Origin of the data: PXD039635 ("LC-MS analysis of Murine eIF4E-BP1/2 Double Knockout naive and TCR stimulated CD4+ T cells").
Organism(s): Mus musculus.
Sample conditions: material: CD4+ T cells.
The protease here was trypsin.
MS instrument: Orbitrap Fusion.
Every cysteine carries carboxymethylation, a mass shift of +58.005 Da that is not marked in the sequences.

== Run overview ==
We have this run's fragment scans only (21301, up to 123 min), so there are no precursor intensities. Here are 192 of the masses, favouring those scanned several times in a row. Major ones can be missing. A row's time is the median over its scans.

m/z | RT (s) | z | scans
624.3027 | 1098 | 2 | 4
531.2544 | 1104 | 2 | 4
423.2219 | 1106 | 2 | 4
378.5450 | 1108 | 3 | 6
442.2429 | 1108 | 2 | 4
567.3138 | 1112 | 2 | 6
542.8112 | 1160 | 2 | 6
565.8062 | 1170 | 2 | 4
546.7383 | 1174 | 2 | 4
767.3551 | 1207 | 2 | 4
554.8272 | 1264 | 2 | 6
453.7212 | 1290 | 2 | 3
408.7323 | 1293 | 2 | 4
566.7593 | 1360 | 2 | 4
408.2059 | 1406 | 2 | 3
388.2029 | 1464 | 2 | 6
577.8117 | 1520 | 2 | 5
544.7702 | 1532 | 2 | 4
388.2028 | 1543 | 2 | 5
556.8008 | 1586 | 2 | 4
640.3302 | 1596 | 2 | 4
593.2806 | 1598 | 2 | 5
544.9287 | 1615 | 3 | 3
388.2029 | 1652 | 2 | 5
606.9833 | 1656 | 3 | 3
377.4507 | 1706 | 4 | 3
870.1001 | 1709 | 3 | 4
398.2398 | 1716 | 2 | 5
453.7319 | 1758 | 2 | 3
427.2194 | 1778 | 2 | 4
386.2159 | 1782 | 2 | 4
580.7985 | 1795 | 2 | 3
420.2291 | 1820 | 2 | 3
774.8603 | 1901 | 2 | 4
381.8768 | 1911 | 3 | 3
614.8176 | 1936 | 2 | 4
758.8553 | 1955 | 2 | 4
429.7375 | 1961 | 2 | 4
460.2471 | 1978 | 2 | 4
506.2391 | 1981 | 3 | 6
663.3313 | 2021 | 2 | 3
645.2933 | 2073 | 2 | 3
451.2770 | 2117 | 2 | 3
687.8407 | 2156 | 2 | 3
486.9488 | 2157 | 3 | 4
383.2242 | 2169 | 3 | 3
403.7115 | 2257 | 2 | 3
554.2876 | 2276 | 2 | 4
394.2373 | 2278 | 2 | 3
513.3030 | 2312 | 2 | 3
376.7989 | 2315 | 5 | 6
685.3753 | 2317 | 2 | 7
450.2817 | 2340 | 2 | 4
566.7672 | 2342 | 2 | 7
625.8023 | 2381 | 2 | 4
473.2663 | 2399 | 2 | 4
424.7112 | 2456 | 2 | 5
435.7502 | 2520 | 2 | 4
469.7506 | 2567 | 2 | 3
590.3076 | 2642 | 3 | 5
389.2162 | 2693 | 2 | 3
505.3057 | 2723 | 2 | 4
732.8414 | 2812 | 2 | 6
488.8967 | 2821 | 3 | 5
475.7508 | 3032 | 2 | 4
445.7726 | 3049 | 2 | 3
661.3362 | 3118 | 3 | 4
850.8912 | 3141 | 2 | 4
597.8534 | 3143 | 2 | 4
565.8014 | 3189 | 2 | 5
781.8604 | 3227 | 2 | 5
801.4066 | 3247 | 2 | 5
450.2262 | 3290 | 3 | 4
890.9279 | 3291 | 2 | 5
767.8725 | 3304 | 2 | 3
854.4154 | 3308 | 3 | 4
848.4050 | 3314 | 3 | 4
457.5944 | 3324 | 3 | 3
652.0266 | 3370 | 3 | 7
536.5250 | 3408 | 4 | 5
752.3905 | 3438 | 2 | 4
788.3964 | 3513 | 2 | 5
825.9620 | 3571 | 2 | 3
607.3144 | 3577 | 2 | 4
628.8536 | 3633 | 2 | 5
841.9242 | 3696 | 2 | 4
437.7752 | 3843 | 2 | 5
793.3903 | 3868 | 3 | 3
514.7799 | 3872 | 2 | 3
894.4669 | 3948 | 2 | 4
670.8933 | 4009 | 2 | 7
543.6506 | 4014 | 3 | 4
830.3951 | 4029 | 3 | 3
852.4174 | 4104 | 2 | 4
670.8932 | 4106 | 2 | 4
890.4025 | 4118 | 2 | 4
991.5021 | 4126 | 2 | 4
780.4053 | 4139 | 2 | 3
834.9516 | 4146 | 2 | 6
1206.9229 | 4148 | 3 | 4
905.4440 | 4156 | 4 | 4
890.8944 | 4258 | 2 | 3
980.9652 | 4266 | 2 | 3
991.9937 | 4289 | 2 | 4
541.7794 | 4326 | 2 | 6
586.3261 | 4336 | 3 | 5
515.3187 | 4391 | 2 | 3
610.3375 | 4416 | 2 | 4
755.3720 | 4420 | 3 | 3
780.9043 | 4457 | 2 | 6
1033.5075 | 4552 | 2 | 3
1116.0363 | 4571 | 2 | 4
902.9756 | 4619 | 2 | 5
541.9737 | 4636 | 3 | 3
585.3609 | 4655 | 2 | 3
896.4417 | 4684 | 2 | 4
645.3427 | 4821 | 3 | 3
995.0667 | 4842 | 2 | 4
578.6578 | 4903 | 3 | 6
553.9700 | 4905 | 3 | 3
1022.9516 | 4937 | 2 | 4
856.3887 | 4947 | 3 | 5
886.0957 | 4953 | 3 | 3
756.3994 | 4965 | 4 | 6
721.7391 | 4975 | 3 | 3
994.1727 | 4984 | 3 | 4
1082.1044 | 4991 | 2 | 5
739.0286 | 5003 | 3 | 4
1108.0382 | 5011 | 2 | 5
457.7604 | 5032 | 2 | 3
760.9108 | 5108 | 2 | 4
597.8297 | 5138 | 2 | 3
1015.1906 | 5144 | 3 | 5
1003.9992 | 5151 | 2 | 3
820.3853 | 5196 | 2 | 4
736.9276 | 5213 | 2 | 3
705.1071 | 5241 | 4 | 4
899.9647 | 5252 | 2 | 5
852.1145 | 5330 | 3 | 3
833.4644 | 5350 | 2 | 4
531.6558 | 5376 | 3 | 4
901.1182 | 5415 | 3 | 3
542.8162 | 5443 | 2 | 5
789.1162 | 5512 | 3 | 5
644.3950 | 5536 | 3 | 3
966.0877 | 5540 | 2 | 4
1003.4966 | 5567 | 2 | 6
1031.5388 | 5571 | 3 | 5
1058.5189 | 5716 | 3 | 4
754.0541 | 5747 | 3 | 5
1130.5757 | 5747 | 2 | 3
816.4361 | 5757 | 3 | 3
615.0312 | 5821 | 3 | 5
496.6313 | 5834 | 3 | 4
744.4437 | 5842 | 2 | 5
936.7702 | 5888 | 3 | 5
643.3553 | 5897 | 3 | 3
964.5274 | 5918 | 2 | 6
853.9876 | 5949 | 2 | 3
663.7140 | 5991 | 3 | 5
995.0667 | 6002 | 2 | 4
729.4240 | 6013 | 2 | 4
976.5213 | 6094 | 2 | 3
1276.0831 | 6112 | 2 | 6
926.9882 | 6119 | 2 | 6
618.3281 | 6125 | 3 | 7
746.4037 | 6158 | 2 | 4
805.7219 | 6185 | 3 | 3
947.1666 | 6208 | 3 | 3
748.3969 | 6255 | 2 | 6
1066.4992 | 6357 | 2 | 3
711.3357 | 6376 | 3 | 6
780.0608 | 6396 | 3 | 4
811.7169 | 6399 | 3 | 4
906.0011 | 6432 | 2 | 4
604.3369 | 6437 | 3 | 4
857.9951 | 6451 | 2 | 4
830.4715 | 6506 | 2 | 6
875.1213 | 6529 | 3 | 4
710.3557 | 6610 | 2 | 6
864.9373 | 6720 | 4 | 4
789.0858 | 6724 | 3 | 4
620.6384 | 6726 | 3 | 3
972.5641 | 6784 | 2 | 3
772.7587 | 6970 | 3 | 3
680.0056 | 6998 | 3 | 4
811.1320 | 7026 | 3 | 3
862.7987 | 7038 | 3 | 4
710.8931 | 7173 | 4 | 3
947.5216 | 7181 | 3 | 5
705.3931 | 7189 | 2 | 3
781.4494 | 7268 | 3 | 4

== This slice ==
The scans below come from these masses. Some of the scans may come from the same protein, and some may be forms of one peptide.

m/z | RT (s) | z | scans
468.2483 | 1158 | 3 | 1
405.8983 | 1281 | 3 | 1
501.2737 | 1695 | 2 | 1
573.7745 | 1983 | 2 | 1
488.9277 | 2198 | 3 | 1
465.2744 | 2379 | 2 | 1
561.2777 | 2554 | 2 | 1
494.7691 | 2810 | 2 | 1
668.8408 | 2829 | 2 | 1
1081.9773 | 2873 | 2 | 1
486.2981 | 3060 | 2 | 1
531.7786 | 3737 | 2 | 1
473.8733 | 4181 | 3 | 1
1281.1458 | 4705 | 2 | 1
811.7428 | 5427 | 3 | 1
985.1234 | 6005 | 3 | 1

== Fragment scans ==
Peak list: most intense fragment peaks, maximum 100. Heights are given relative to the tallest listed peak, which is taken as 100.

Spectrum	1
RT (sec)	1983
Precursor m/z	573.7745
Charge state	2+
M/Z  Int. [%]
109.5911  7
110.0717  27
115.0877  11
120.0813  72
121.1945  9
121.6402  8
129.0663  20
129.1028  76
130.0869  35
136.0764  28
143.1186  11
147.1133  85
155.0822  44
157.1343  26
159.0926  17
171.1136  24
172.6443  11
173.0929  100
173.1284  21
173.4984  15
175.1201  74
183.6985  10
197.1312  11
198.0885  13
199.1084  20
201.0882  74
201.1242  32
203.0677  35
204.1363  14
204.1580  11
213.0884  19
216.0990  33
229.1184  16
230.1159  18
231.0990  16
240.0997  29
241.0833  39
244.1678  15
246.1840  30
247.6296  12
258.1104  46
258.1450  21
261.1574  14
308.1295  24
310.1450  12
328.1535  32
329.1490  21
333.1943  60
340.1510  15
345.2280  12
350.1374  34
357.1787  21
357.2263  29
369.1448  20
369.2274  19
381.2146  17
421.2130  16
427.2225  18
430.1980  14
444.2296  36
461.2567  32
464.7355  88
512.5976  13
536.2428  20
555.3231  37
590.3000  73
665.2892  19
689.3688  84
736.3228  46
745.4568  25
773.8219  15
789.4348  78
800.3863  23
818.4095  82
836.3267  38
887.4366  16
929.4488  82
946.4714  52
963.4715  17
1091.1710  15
Peptide call: AEQEVEQWK
Posterior probability: 99%
Peak identities: 147.1133 (y1) | 333.1943 (y2) | 461.2567 (y3) | 590.3000 (y4) | 689.3688 (y5) | 818.4095 (y6) | 946.4714 (y7) | 201.0882 (b2) | 329.1490 (b3) | 129.1028 (y1-H2O) | 130.0869 (y1-NH3) | 444.2296 (y3-NH3) | 929.4488 (y7-NH3) | 464.7355 (y7-H2O 2+) | 173.0929 (a2) | 357.1787 (QEV internal) | 159.0926 (Imm-W)

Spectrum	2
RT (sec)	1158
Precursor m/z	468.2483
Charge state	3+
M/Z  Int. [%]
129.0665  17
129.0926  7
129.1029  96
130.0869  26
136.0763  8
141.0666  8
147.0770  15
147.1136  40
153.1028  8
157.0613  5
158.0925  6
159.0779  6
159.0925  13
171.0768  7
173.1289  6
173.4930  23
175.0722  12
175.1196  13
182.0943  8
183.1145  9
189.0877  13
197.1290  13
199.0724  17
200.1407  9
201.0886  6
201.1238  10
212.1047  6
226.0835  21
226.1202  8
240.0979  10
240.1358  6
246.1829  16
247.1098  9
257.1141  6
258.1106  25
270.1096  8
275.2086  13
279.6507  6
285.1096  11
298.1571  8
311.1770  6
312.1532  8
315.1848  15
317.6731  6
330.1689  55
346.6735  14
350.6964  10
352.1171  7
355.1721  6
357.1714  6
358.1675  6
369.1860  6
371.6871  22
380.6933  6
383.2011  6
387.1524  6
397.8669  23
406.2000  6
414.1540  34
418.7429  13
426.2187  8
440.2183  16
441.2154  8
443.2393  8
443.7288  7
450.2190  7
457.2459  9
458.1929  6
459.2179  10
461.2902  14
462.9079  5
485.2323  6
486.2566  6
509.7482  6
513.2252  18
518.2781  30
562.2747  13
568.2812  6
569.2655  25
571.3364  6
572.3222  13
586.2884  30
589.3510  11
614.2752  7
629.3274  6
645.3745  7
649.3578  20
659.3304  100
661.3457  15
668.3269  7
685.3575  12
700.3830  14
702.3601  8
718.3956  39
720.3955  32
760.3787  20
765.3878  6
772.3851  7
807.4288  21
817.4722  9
Peptide call: KAEQEVEQWKK
Posterior probability: 99%
Peak identities: 147.1136 (y1) | 275.2086 (y2) | 461.2902 (y3) | 589.3510 (y4) | 718.3956 (y5) | 817.4722 (y6) | 200.1407 (b2) | 457.2459 (b4) | 586.2884 (b5) | 685.3575 (b6) | 129.1029 (y1-H2O) | 130.0869 (y1-NH3) | 571.3364 (y4-H2O) | 572.3222 (y4-NH3) | 700.3830 (y5-H2O) | 350.6964 (y5-H2O 2+) | 183.1145 (b2-NH3) | 311.1770 (b3-H2O) | 312.1532 (b3-NH3) | 440.2183 (b4-NH3) | 568.2812 (b5-H2O) | 569.2655 (b5-NH3) | 668.3269 (b6-NH3) | 387.1524 (EQE internal) | 458.1929 (AEQE internal) | 159.0925 (Imm-W)

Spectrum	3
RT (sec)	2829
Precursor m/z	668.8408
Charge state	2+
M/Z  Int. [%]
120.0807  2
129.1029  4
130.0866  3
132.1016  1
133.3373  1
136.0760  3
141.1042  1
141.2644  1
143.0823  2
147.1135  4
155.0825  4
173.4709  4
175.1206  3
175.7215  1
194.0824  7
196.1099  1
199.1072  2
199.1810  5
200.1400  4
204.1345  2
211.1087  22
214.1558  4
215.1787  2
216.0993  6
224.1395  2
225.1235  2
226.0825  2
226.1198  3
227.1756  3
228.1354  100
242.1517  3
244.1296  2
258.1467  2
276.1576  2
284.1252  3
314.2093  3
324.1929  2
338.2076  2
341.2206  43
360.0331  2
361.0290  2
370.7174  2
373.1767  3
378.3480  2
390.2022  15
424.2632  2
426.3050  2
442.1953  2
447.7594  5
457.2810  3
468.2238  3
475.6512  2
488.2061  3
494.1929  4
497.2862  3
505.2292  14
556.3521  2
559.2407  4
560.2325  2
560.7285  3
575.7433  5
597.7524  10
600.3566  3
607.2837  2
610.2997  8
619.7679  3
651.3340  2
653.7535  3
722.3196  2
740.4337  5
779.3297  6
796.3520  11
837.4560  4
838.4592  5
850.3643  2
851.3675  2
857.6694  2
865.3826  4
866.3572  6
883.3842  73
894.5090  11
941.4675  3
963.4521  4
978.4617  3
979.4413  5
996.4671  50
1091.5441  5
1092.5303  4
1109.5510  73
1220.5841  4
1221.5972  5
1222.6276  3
Peptide call: VQLLSQYDNEK
Posterior probability: 99%
Peak identities: 147.1135 (y1) | 276.1576 (y2) | 390.2022 (y3) | 505.2292 (y4) | 796.3520 (y6) | 883.3842 (y7) | 442.1953 (y7 2+) | 996.4671 (y8) | 1109.5510 (y9) | 228.1354 (b2) | 341.2206 (b3) | 129.1029 (y1-H2O) | 130.0866 (y1-NH3) | 258.1467 (y2-H2O) | 373.1767 (y3-NH3) | 488.2061 (y4-NH3) | 779.3297 (y6-NH3) | 866.3572 (y7-NH3) | 978.4617 (y8-H2O) | 979.4413 (y8-NH3) | 1091.5441 (y9-H2O) | 1092.5303 (y9-NH3) | 1220.5841 (y10-NH3) | 610.2997 (y10-H2O 2+) | 211.1087 (b2-NH3) | 324.1929 (b3-NH3) | 200.1400 (a2) | 199.1810 (LL-CO internal) | 214.1558 (QL-CO internal) | 216.0993 (SQ internal) | 227.1756 (LL internal) | 242.1517 (QL internal) | 314.2093 (LLS internal) | 494.1929 (SQYD internal) | 136.0760 (Imm-Y) | 1221.5972 (y10-NH3 iso1)

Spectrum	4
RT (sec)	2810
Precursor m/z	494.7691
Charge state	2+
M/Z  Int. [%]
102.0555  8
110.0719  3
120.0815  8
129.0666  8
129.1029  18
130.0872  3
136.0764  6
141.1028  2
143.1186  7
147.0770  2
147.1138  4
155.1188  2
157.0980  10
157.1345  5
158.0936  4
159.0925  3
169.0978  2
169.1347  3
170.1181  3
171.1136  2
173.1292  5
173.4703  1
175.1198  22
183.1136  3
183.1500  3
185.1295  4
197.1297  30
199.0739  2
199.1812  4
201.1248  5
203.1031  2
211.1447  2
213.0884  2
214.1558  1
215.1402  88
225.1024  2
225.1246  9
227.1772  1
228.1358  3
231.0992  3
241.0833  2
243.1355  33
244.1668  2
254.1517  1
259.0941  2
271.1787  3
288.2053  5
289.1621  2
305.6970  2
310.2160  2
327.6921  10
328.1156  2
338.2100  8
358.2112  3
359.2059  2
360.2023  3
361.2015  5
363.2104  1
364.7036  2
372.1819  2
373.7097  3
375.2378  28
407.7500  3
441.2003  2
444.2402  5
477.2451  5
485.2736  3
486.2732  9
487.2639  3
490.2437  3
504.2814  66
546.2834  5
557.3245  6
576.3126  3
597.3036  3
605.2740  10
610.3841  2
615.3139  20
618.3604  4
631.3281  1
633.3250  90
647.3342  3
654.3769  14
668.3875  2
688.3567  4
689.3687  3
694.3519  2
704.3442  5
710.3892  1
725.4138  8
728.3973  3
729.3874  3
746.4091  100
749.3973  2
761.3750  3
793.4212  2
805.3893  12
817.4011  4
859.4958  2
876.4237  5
Peptide call: EILEESLR
Posterior probability: 99%
Peak identities: 175.1198 (y1) | 288.2053 (y2) | 375.2378 (y3) | 504.2814 (y4) | 633.3250 (y5) | 746.4091 (y6) | 373.7097 (y6 2+) | 859.4958 (y7) | 243.1355 (b2) | 158.0936 (y1-NH3) | 271.1787 (y2-NH3) | 358.2112 (y3-NH3) | 486.2732 (y4-H2O) | 615.3139 (y5-H2O) | 728.3973 (y6-H2O) | 729.3874 (y6-NH3) | 364.7036 (y6-H2O 2+) | 225.1246 (b2-H2O) | 338.2100 (b3-H2O) | 102.0555 (a1) | 215.1402 (a2) | 173.1292 (SL-CO internal) | 183.1136 (SL-H2O internal) | 199.1812 (IL-CO internal) | 201.1248 (SL internal) | 227.1772 (IL internal) | 231.0992 (EE-CO internal) | 241.0833 (EE-H2O internal) | 259.0941 (EE internal) | 372.1819 (LEE internal)
Probably mixed in: LATVDEWR (2+, m/z 495.26): 185.1295 (b2) | 361.2015 (y2) | 490.2437 (y3) | 605.2740 (y4) | 704.3442 (y5) | 805.3893 (y6) | 876.4237 (y7)

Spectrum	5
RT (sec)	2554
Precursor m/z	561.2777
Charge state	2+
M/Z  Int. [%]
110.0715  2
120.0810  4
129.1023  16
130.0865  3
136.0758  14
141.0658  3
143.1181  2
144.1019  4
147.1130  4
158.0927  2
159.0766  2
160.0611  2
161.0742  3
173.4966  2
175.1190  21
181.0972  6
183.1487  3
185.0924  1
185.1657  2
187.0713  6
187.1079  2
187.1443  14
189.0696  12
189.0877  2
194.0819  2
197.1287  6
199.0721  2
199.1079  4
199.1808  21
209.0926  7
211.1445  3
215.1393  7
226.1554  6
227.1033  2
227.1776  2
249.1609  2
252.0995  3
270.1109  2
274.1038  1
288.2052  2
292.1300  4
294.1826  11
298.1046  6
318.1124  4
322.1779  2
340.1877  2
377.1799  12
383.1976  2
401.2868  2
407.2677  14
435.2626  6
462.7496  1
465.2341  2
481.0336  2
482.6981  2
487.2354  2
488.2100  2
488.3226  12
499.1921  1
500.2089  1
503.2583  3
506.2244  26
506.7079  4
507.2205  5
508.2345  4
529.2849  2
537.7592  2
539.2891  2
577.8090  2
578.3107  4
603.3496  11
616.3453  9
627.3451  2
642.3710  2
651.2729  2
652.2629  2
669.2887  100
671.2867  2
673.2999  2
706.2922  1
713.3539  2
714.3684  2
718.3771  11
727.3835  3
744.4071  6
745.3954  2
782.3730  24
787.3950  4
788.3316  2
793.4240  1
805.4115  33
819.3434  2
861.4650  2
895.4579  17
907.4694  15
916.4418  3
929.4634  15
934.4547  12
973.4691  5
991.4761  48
Peptide call: EPLIYESDR
Posterior probability: 99%
Peak identities: 175.1190 (y1) | 377.1799 (y3) | 506.2244 (y4) | 669.2887 (y5) | 782.3730 (y6) | 895.4579 (y7) | 227.1033 (b2) | 340.1877 (b3) | 158.0927 (y1-NH3) | 488.2100 (y4-H2O) | 651.2729 (y5-H2O) | 652.2629 (y5-NH3) | 209.0926 (b2-H2O) | 322.1779 (b3-H2O) | 435.2626 (b4-H2O) | 199.1079 (a2) | 136.0758 (Imm-Y)
Probably mixed in: MGESDDSILR (2+, m/z 561.76): 189.0696 (b2) | 288.2052 (y2) | 318.1124 (b3) | 401.2868 (y3) | 488.3226 (y4) | 603.3496 (y5) | 718.3771 (y6) | 805.4115 (y7) | 934.4547 (y8) | 991.4761 (y9)

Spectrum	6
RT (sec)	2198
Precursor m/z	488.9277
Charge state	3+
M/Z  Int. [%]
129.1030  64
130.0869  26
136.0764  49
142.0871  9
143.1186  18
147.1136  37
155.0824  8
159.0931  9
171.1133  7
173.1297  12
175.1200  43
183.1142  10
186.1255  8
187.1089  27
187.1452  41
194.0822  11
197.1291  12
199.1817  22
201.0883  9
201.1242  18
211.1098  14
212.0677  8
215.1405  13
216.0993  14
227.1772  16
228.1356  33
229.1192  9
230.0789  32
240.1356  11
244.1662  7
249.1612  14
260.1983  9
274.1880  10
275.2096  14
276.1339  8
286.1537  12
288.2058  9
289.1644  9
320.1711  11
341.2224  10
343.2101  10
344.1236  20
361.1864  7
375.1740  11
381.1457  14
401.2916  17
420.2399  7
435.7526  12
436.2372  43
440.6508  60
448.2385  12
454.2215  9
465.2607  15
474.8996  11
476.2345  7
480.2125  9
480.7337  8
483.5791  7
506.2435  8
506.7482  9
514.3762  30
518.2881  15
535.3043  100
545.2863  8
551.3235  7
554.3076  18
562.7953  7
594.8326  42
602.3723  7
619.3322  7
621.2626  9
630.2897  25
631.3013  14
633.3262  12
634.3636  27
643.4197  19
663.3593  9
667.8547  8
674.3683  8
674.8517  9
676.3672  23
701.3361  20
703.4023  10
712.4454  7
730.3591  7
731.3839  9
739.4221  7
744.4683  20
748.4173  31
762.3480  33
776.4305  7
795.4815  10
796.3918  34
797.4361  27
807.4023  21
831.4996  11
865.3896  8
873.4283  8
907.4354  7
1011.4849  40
Compared with scan 3, the neutral mass is about 128.09 Da heavier. Shared peaks include scan 3's b2, b3 and y1. Moved by the same mass, divided by the ion's charge: that scan's y3 to 518.2881 (y4 here), y4 to 633.3262 (y5 here), y7 to 1011.4849 (y8 here), y7 2+ to 506.2435 (y8 2+ here).
Peptide call: VQLLSQYDNEKK
Posterior probability: 99%
Peak identities: 147.1136 (y1) | 275.2096 (y2) | 518.2881 (y4) | 633.3262 (y5) | 796.3918 (y6) | 1011.4849 (y8) | 506.2435 (y8 2+) | 562.7953 (y9 2+) | 619.3322 (y10 2+) | 228.1356 (b2) | 341.2224 (b3) | 129.1030 (y1-H2O) | 130.0869 (y1-NH3) | 907.4354 (y7-NH3) | 454.2215 (y7-NH3 2+) | 674.8517 (y11-NH3 2+) | 211.1098 (b2-NH3) | 136.0764 (Imm-Y) | 506.7482 (y8 2+ iso1)

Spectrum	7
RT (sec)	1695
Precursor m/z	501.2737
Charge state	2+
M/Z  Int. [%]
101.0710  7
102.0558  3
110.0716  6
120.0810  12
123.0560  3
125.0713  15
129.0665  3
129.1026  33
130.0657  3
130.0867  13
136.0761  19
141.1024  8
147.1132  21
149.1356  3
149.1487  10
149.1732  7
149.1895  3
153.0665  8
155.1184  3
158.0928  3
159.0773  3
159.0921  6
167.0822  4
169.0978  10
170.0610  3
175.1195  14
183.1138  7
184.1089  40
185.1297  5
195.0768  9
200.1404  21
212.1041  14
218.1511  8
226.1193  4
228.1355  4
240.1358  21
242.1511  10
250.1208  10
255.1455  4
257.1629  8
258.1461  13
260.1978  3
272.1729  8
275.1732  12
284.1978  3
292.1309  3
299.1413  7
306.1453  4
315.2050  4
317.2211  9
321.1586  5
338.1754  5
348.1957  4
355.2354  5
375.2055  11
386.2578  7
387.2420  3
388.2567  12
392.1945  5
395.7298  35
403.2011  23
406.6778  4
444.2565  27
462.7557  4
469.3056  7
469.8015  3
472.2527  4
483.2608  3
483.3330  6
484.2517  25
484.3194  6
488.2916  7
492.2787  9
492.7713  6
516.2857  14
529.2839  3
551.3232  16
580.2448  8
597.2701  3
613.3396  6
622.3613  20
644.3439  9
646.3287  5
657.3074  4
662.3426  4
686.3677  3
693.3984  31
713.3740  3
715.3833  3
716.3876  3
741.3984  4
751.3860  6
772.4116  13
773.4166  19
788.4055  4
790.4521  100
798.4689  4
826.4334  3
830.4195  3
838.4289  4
Peptide call: NPPAAYIQK
Posterior probability: 99%
Peak identities: 147.1132 (y1) | 275.1732 (y2) | 388.2567 (y3) | 551.3232 (y4) | 622.3613 (y5) | 693.3984 (y6) | 790.4521 (y7) | 395.7298 (y7 2+) | 444.2565 (y8 2+) | 212.1041 (b2) | 129.1026 (y1-H2O) | 130.0867 (y1-NH3) | 257.1629 (y2-H2O) | 258.1461 (y2-NH3) | 195.0768 (b2-NH3) | 292.1309 (b3-NH3) | 597.2701 (b6-NH3) | 184.1089 (a2) | 141.1024 (PA-CO internal) | 169.0978 (PA internal) | 240.1358 (PAA internal) | 242.1511 (IQ internal) | 306.1453 (AAY internal) | 348.1957 (AYI internal) | 403.2011 (PAAY internal) | 516.2857 (PAAYI internal) | 613.3396 (PPAAYI internal) | 644.3439 (PAAYIQ internal) | 101.0710 (Imm-Q) | 136.0761 (Imm-Y)

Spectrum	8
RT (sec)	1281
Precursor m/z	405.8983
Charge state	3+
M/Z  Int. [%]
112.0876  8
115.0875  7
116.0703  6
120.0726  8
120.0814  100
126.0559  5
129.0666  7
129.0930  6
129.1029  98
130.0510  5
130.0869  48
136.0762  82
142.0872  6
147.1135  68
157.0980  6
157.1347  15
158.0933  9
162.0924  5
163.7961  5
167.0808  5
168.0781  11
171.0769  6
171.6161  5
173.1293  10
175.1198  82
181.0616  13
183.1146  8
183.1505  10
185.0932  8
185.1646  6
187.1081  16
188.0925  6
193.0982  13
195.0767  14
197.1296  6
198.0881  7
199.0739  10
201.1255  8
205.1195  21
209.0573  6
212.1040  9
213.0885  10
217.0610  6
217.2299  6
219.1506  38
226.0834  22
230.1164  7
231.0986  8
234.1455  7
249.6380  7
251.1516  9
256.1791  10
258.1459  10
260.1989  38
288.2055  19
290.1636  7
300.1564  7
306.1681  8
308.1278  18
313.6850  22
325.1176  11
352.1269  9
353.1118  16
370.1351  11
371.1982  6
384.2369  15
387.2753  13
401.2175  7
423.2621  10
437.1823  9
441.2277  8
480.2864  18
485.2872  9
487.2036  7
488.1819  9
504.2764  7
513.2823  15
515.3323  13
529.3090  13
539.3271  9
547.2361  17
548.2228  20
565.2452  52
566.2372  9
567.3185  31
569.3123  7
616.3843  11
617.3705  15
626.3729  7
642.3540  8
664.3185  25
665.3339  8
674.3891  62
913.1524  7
Peptide call: RVQESTQVLR
Posterior probability: 90%
Peak identities: 175.1198 (y1) | 288.2055 (y2) | 387.2753 (y3) | 515.3323 (y4) | 616.3843 (y5) | 256.1791 (b2) | 384.2369 (b3) | 513.2823 (b4) | 158.0933 (y1-NH3) | 120.0814 (b2-NH3 2+) | 485.2872 (a4) | 112.0876 (Imm-R-NH3)

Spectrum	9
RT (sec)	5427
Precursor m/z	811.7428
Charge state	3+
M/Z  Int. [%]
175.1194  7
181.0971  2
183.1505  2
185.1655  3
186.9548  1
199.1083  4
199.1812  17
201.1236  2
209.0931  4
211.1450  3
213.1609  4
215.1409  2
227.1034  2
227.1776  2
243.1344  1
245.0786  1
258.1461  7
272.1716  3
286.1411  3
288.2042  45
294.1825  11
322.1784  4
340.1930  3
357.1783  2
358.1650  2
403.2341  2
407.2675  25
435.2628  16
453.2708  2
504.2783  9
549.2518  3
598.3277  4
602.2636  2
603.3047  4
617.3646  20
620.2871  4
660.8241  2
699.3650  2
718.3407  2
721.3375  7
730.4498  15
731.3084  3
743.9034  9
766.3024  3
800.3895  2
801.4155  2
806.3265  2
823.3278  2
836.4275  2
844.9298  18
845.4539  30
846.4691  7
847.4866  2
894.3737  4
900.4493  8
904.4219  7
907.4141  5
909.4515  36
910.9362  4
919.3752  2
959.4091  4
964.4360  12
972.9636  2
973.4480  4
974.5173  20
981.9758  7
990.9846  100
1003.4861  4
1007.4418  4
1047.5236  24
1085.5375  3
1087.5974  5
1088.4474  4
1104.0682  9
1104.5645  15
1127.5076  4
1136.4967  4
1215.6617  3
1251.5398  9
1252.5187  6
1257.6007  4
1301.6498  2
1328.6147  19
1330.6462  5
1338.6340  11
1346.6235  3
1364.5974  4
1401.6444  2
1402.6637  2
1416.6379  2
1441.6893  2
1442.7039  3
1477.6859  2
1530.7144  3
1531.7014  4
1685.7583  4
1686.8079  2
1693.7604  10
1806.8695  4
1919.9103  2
Compared with scan 5, this peptide measures about 1311.67 Da heavier. Shared peaks include that scan's b2, b3 and y1.
Peptide call: EPLIYESDRDGAIEDIITDLR
Posterior probability: 99%
Peak identities: 175.1194 (y1) | 288.2042 (y2) | 403.2341 (y3) | 504.2783 (y4) | 617.3646 (y5) | 730.4498 (y6) | 974.5173 (y8) | 1087.5974 (y9) | 1215.6617 (y11) | 743.9034 (y13 2+) | 801.4155 (y14 2+) | 844.9298 (y15 2+) | 909.4515 (y16 2+) | 990.9846 (y17 2+) | 1047.5236 (y18 2+) | 1104.0682 (y19 2+) | 227.1034 (b2) | 340.1930 (b3) | 453.2708 (b4) | 1346.6235 (b12) | 836.4275 (y15-NH3 2+) | 900.4493 (y16-H2O 2+) | 981.9758 (y17-H2O 2+) | 209.0931 (b2-H2O) | 322.1784 (b3-H2O) | 435.2628 (b4-H2O) | 598.3277 (b5-H2O) | 1085.5375 (b9-H2O) | 1328.6147 (b12-H2O) | 1441.6893 (b13-H2O) | 1442.7039 (b13-NH3) | 1685.7583 (b15-H2O) | 199.1083 (a2) | 183.1505 (PL-CO internal) | 199.1812 (LI-CO internal) | 211.1450 (PL internal) | 215.1409 (IT internal) | 227.1776 (LI internal) | 243.1344 (IE internal) | 245.0786 (ED internal) | 357.1783 (DGAI internal) | 358.1650 (IED internal) | 1104.5645 (y19 2+ iso1)
Probably mixed in: LVSSPCCIVTSTYGWTANMER (3+, m/z 812.03): 213.1609 (b2) | 620.2871 (y5) | 721.3375 (y6) | 907.4141 (y7) | 964.4360 (y8)

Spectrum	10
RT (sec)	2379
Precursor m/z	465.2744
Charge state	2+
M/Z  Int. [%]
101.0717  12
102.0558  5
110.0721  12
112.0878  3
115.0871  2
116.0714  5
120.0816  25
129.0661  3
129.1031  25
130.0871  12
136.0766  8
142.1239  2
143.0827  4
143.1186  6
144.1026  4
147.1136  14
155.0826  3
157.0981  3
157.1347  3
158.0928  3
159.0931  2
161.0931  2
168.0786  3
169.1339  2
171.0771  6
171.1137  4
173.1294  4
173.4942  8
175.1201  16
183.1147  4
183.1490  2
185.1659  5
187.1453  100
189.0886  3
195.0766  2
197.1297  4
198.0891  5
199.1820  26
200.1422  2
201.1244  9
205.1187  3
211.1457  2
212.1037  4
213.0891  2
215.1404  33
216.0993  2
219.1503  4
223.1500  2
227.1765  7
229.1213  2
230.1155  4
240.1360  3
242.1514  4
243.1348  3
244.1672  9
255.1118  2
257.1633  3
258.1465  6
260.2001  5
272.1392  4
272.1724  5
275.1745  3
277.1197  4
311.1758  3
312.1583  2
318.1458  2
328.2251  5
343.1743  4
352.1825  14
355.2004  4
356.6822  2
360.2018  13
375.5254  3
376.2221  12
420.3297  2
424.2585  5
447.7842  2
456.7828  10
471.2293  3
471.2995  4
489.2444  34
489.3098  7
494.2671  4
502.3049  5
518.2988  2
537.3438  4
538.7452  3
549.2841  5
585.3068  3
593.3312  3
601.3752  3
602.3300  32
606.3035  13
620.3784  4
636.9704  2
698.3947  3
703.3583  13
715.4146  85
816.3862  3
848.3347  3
Peptide call: TILIEANR
Posterior probability: 99%
Peak identities: 175.1201 (y1) | 360.2018 (y3) | 489.2444 (y4) | 602.3300 (y5) | 715.4146 (y6) | 215.1404 (b2) | 328.2251 (b3) | 158.0928 (y1-NH3) | 272.1392 (y2-NH3) | 343.1743 (y3-NH3) | 471.2293 (y4-H2O) | 585.3068 (y5-NH3) | 698.3947 (y6-NH3) | 197.1297 (b2-H2O) | 187.1453 (a2) | 199.1820 (IL-CO internal) | 227.1765 (IL internal) | 243.1348 (IE internal) | 102.0558 (Imm-E) | 112.0878 (Imm-R-NH3)

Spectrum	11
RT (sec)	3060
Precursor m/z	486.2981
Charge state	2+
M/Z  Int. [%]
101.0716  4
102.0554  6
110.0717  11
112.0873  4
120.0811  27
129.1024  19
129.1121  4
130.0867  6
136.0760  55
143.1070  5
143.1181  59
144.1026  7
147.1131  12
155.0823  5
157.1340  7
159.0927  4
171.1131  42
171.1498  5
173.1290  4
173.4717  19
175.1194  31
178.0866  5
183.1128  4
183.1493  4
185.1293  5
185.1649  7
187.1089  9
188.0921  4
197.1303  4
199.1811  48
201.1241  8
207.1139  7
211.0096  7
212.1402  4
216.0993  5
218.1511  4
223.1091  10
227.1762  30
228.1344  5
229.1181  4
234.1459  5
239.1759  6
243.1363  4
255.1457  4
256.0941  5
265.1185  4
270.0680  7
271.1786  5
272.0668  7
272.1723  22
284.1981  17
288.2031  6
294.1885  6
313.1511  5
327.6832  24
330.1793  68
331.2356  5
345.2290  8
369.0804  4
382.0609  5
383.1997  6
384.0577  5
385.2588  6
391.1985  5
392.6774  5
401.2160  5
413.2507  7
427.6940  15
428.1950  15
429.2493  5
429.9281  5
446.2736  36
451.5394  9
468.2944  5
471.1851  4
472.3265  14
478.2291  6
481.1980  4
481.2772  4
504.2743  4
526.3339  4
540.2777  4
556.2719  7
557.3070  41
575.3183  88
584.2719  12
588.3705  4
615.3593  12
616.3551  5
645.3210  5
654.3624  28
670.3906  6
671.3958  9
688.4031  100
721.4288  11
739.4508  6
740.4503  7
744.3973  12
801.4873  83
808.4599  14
Peptide call: AVILETGLR
Posterior probability: 99%
Peak identities: 175.1194 (y1) | 288.2031 (y2) | 345.2290 (y3) | 446.2736 (y4) | 575.3183 (y5) | 688.4031 (y6) | 801.4873 (y7) | 171.1131 (b2) | 284.1981 (b3) | 271.1786 (y2-NH3) | 429.2493 (y4-NH3) | 557.3070 (y5-H2O) | 670.3906 (y6-H2O) | 143.1181 (a2) | 102.0554 (Imm-E) | 112.0873 (Imm-R-NH3)

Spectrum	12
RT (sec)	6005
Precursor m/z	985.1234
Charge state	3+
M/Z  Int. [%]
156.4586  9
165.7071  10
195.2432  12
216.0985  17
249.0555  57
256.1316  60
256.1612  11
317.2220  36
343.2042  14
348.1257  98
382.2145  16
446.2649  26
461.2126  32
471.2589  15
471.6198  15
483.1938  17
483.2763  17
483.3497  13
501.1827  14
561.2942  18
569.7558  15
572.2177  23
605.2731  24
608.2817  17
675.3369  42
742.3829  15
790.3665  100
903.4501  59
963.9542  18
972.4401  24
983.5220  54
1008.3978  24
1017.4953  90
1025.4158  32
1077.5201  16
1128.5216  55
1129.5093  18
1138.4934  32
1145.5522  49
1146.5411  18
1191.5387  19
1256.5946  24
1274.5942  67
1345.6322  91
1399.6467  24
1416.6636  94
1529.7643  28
Peptide call: SCVLFNCAALASQIAAEQNLDNDEGLK
Posterior probability: 99%
Peak identities: 317.2220 (y3) | 446.2649 (y4) | 561.2942 (y5) | 675.3369 (y6) | 790.3665 (y7) | 903.4501 (y8) | 1017.4953 (y9) | 1145.5522 (y10) | 1274.5942 (y11) | 1345.6322 (y12) | 1416.6636 (y13) | 1529.7643 (y14) | 249.0555 (b2) | 348.1257 (b3) | 461.2126 (b4) | 608.2817 (b5) | 1025.4158 (b9) | 1138.4934 (b10) | 1128.5216 (y10-NH3) | 1256.5946 (y11-H2O) | 1399.6467 (y13-NH3) | 1008.3978 (b9-NH3) | 1191.5387 (b11-H2O) | 216.0985 (SQ internal)

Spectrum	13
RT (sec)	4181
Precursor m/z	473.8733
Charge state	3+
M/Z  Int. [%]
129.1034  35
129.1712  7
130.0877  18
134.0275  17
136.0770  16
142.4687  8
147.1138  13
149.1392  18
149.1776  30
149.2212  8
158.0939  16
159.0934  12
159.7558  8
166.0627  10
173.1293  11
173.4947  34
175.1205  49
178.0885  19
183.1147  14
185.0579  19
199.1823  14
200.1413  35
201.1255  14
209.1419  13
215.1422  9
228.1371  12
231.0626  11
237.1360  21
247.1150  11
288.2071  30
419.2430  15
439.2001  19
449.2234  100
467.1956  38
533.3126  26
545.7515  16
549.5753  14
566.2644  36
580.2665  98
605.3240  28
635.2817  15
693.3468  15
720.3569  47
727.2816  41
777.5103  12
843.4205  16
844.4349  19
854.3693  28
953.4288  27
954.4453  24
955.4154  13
Peptide call: DDVHVCIMCLR
Posterior probability: 99%
Peak identities: 175.1205 (y1) | 288.2071 (y2) | 449.2234 (y3) | 580.2665 (y4) | 693.3468 (y5) | 854.3693 (y6) | 953.4288 (y7) | 545.7515 (y8 2+) | 231.0626 (b2) | 467.1956 (b4) | 566.2644 (b5) | 727.2816 (b6) | 158.0939 (y1-NH3) | 439.2001 (a4) | 209.1419 (VH-CO internal) | 237.1360 (VH internal)

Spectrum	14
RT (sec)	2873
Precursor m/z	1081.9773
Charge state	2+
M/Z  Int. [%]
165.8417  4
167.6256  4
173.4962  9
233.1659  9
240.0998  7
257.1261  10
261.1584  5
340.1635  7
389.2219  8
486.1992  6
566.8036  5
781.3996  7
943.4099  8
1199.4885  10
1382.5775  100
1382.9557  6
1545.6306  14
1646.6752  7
Peptide call: FIQQTYPSGGEEQAQYCR
Posterior probability: 90%
Peak identities: 1382.5775 (y12) | 1545.6306 (y13) | 1646.6752 (y14) | 261.1584 (b2) | 389.2219 (b3) | 781.3996 (b6) | 943.4099 (y16-NH3 2+) | 233.1659 (a2) | 257.1261 (QQ internal)

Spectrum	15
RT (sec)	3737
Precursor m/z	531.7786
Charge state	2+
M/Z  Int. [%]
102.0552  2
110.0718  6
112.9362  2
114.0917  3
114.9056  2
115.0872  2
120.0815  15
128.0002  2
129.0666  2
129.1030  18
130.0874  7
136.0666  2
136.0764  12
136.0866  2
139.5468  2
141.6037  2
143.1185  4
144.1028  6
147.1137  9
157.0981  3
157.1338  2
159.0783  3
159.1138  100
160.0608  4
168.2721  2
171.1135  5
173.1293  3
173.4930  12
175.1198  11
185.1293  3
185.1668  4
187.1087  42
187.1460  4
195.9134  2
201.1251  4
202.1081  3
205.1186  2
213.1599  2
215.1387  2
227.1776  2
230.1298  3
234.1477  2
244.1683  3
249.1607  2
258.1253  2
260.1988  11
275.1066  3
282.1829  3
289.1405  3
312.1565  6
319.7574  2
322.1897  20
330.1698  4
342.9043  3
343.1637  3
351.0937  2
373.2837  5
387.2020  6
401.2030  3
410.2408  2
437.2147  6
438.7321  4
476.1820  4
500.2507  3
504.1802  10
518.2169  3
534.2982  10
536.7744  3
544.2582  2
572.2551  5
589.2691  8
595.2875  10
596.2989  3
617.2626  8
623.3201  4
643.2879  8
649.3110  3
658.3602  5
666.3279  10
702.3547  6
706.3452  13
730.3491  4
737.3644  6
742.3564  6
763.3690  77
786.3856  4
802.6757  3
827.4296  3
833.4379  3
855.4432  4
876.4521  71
Peptide call: SVLGGDCLLK
Posterior probability: 99%
Peak identities: 147.1137 (y1) | 260.1988 (y2) | 373.2837 (y3) | 534.2982 (y4) | 706.3452 (y6) | 763.3690 (y7) | 876.4521 (y8) | 438.7321 (y8 2+) | 187.1087 (b2) | 129.1030 (y1-H2O) | 130.0874 (y1-NH3) | 282.1829 (b3-H2O) | 159.1138 (a2) | 143.1185 (LG-CO internal) | 171.1135 (LG internal) | 185.1668 (VL-CO internal) | 213.1599 (VL internal) | 227.1776 (LL internal) | 275.1066 (CL internal) | 343.1637 (LGGD internal)

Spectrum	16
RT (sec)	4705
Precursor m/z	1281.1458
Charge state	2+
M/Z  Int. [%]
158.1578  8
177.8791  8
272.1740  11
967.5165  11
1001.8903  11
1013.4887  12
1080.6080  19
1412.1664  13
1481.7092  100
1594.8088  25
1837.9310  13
Peptide call: GPGDVVSIEILPGAAATPSGDDAQAPR
Posterior probability: 60%
Peak identities: 272.1740 (y2) | 1481.7092 (y16) | 1594.8088 (y17) | 967.5165 (b10) | 1080.6080 (b11)

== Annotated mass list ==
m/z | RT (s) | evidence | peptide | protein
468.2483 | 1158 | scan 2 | KAEQEVEQWKK | Fmnl1
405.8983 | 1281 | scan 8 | RVQESTQVLR | Fmnl1 (or a close relative)
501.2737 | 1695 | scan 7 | NPPAAYIQK | Fmnl1
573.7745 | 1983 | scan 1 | AEQEVEQWK | Fmnl1
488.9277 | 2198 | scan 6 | VQLLSQYDNEKK | Fmnl1
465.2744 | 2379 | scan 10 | TILIEANR | Fmnl1
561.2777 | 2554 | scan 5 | EPLIYESDR | Fmnl1
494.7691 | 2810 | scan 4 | EILEESLR | Pdcd6ip
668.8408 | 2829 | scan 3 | VQLLSQYDNEK | Fmnl1
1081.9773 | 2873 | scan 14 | FIQQTYPSGGEEQAQYCR | Pdcd6ip
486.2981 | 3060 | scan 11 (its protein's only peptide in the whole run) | AVILETGLR | Gmeb1 (rests on one peptide)
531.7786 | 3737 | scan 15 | SVLGGDCLLK | Csk
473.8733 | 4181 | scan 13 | DDVHVCIMCLR | Fmnl1 (or a close relative)
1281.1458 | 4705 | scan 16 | GPGDVVSIEILPGAAATPSGDDAQAPR (uncertain) | Fmnl1, if the peptide is right
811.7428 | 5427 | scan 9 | EPLIYESDRDGAIEDIITDLR | Fmnl1
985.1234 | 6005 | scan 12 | SCVLFNCAALASQIAAEQNLDNDEGLK | Pdcd6ip

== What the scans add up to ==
- Scans 1, 2, 3, 5, 6, 7, 8, 9, 10 and 13: 10 peptides of Formin-like protein 1 (Fmnl1, Q9JL26). These scans cover residues 53-64, 78-86, 113-122, 224-234, 702-709, 994-1004 and 1043-1063 of its 1094 residues. 2 of the peptides could also come from a close relative. Scan 16 may belong here too.
- Scans 4, 12 and 14: 3 peptides of Programmed cell death 6-interacting protein (Pdcd6ip, Q9WU78). These scans cover residues 24-41, 121-147 and 449-456 of its 869 residues.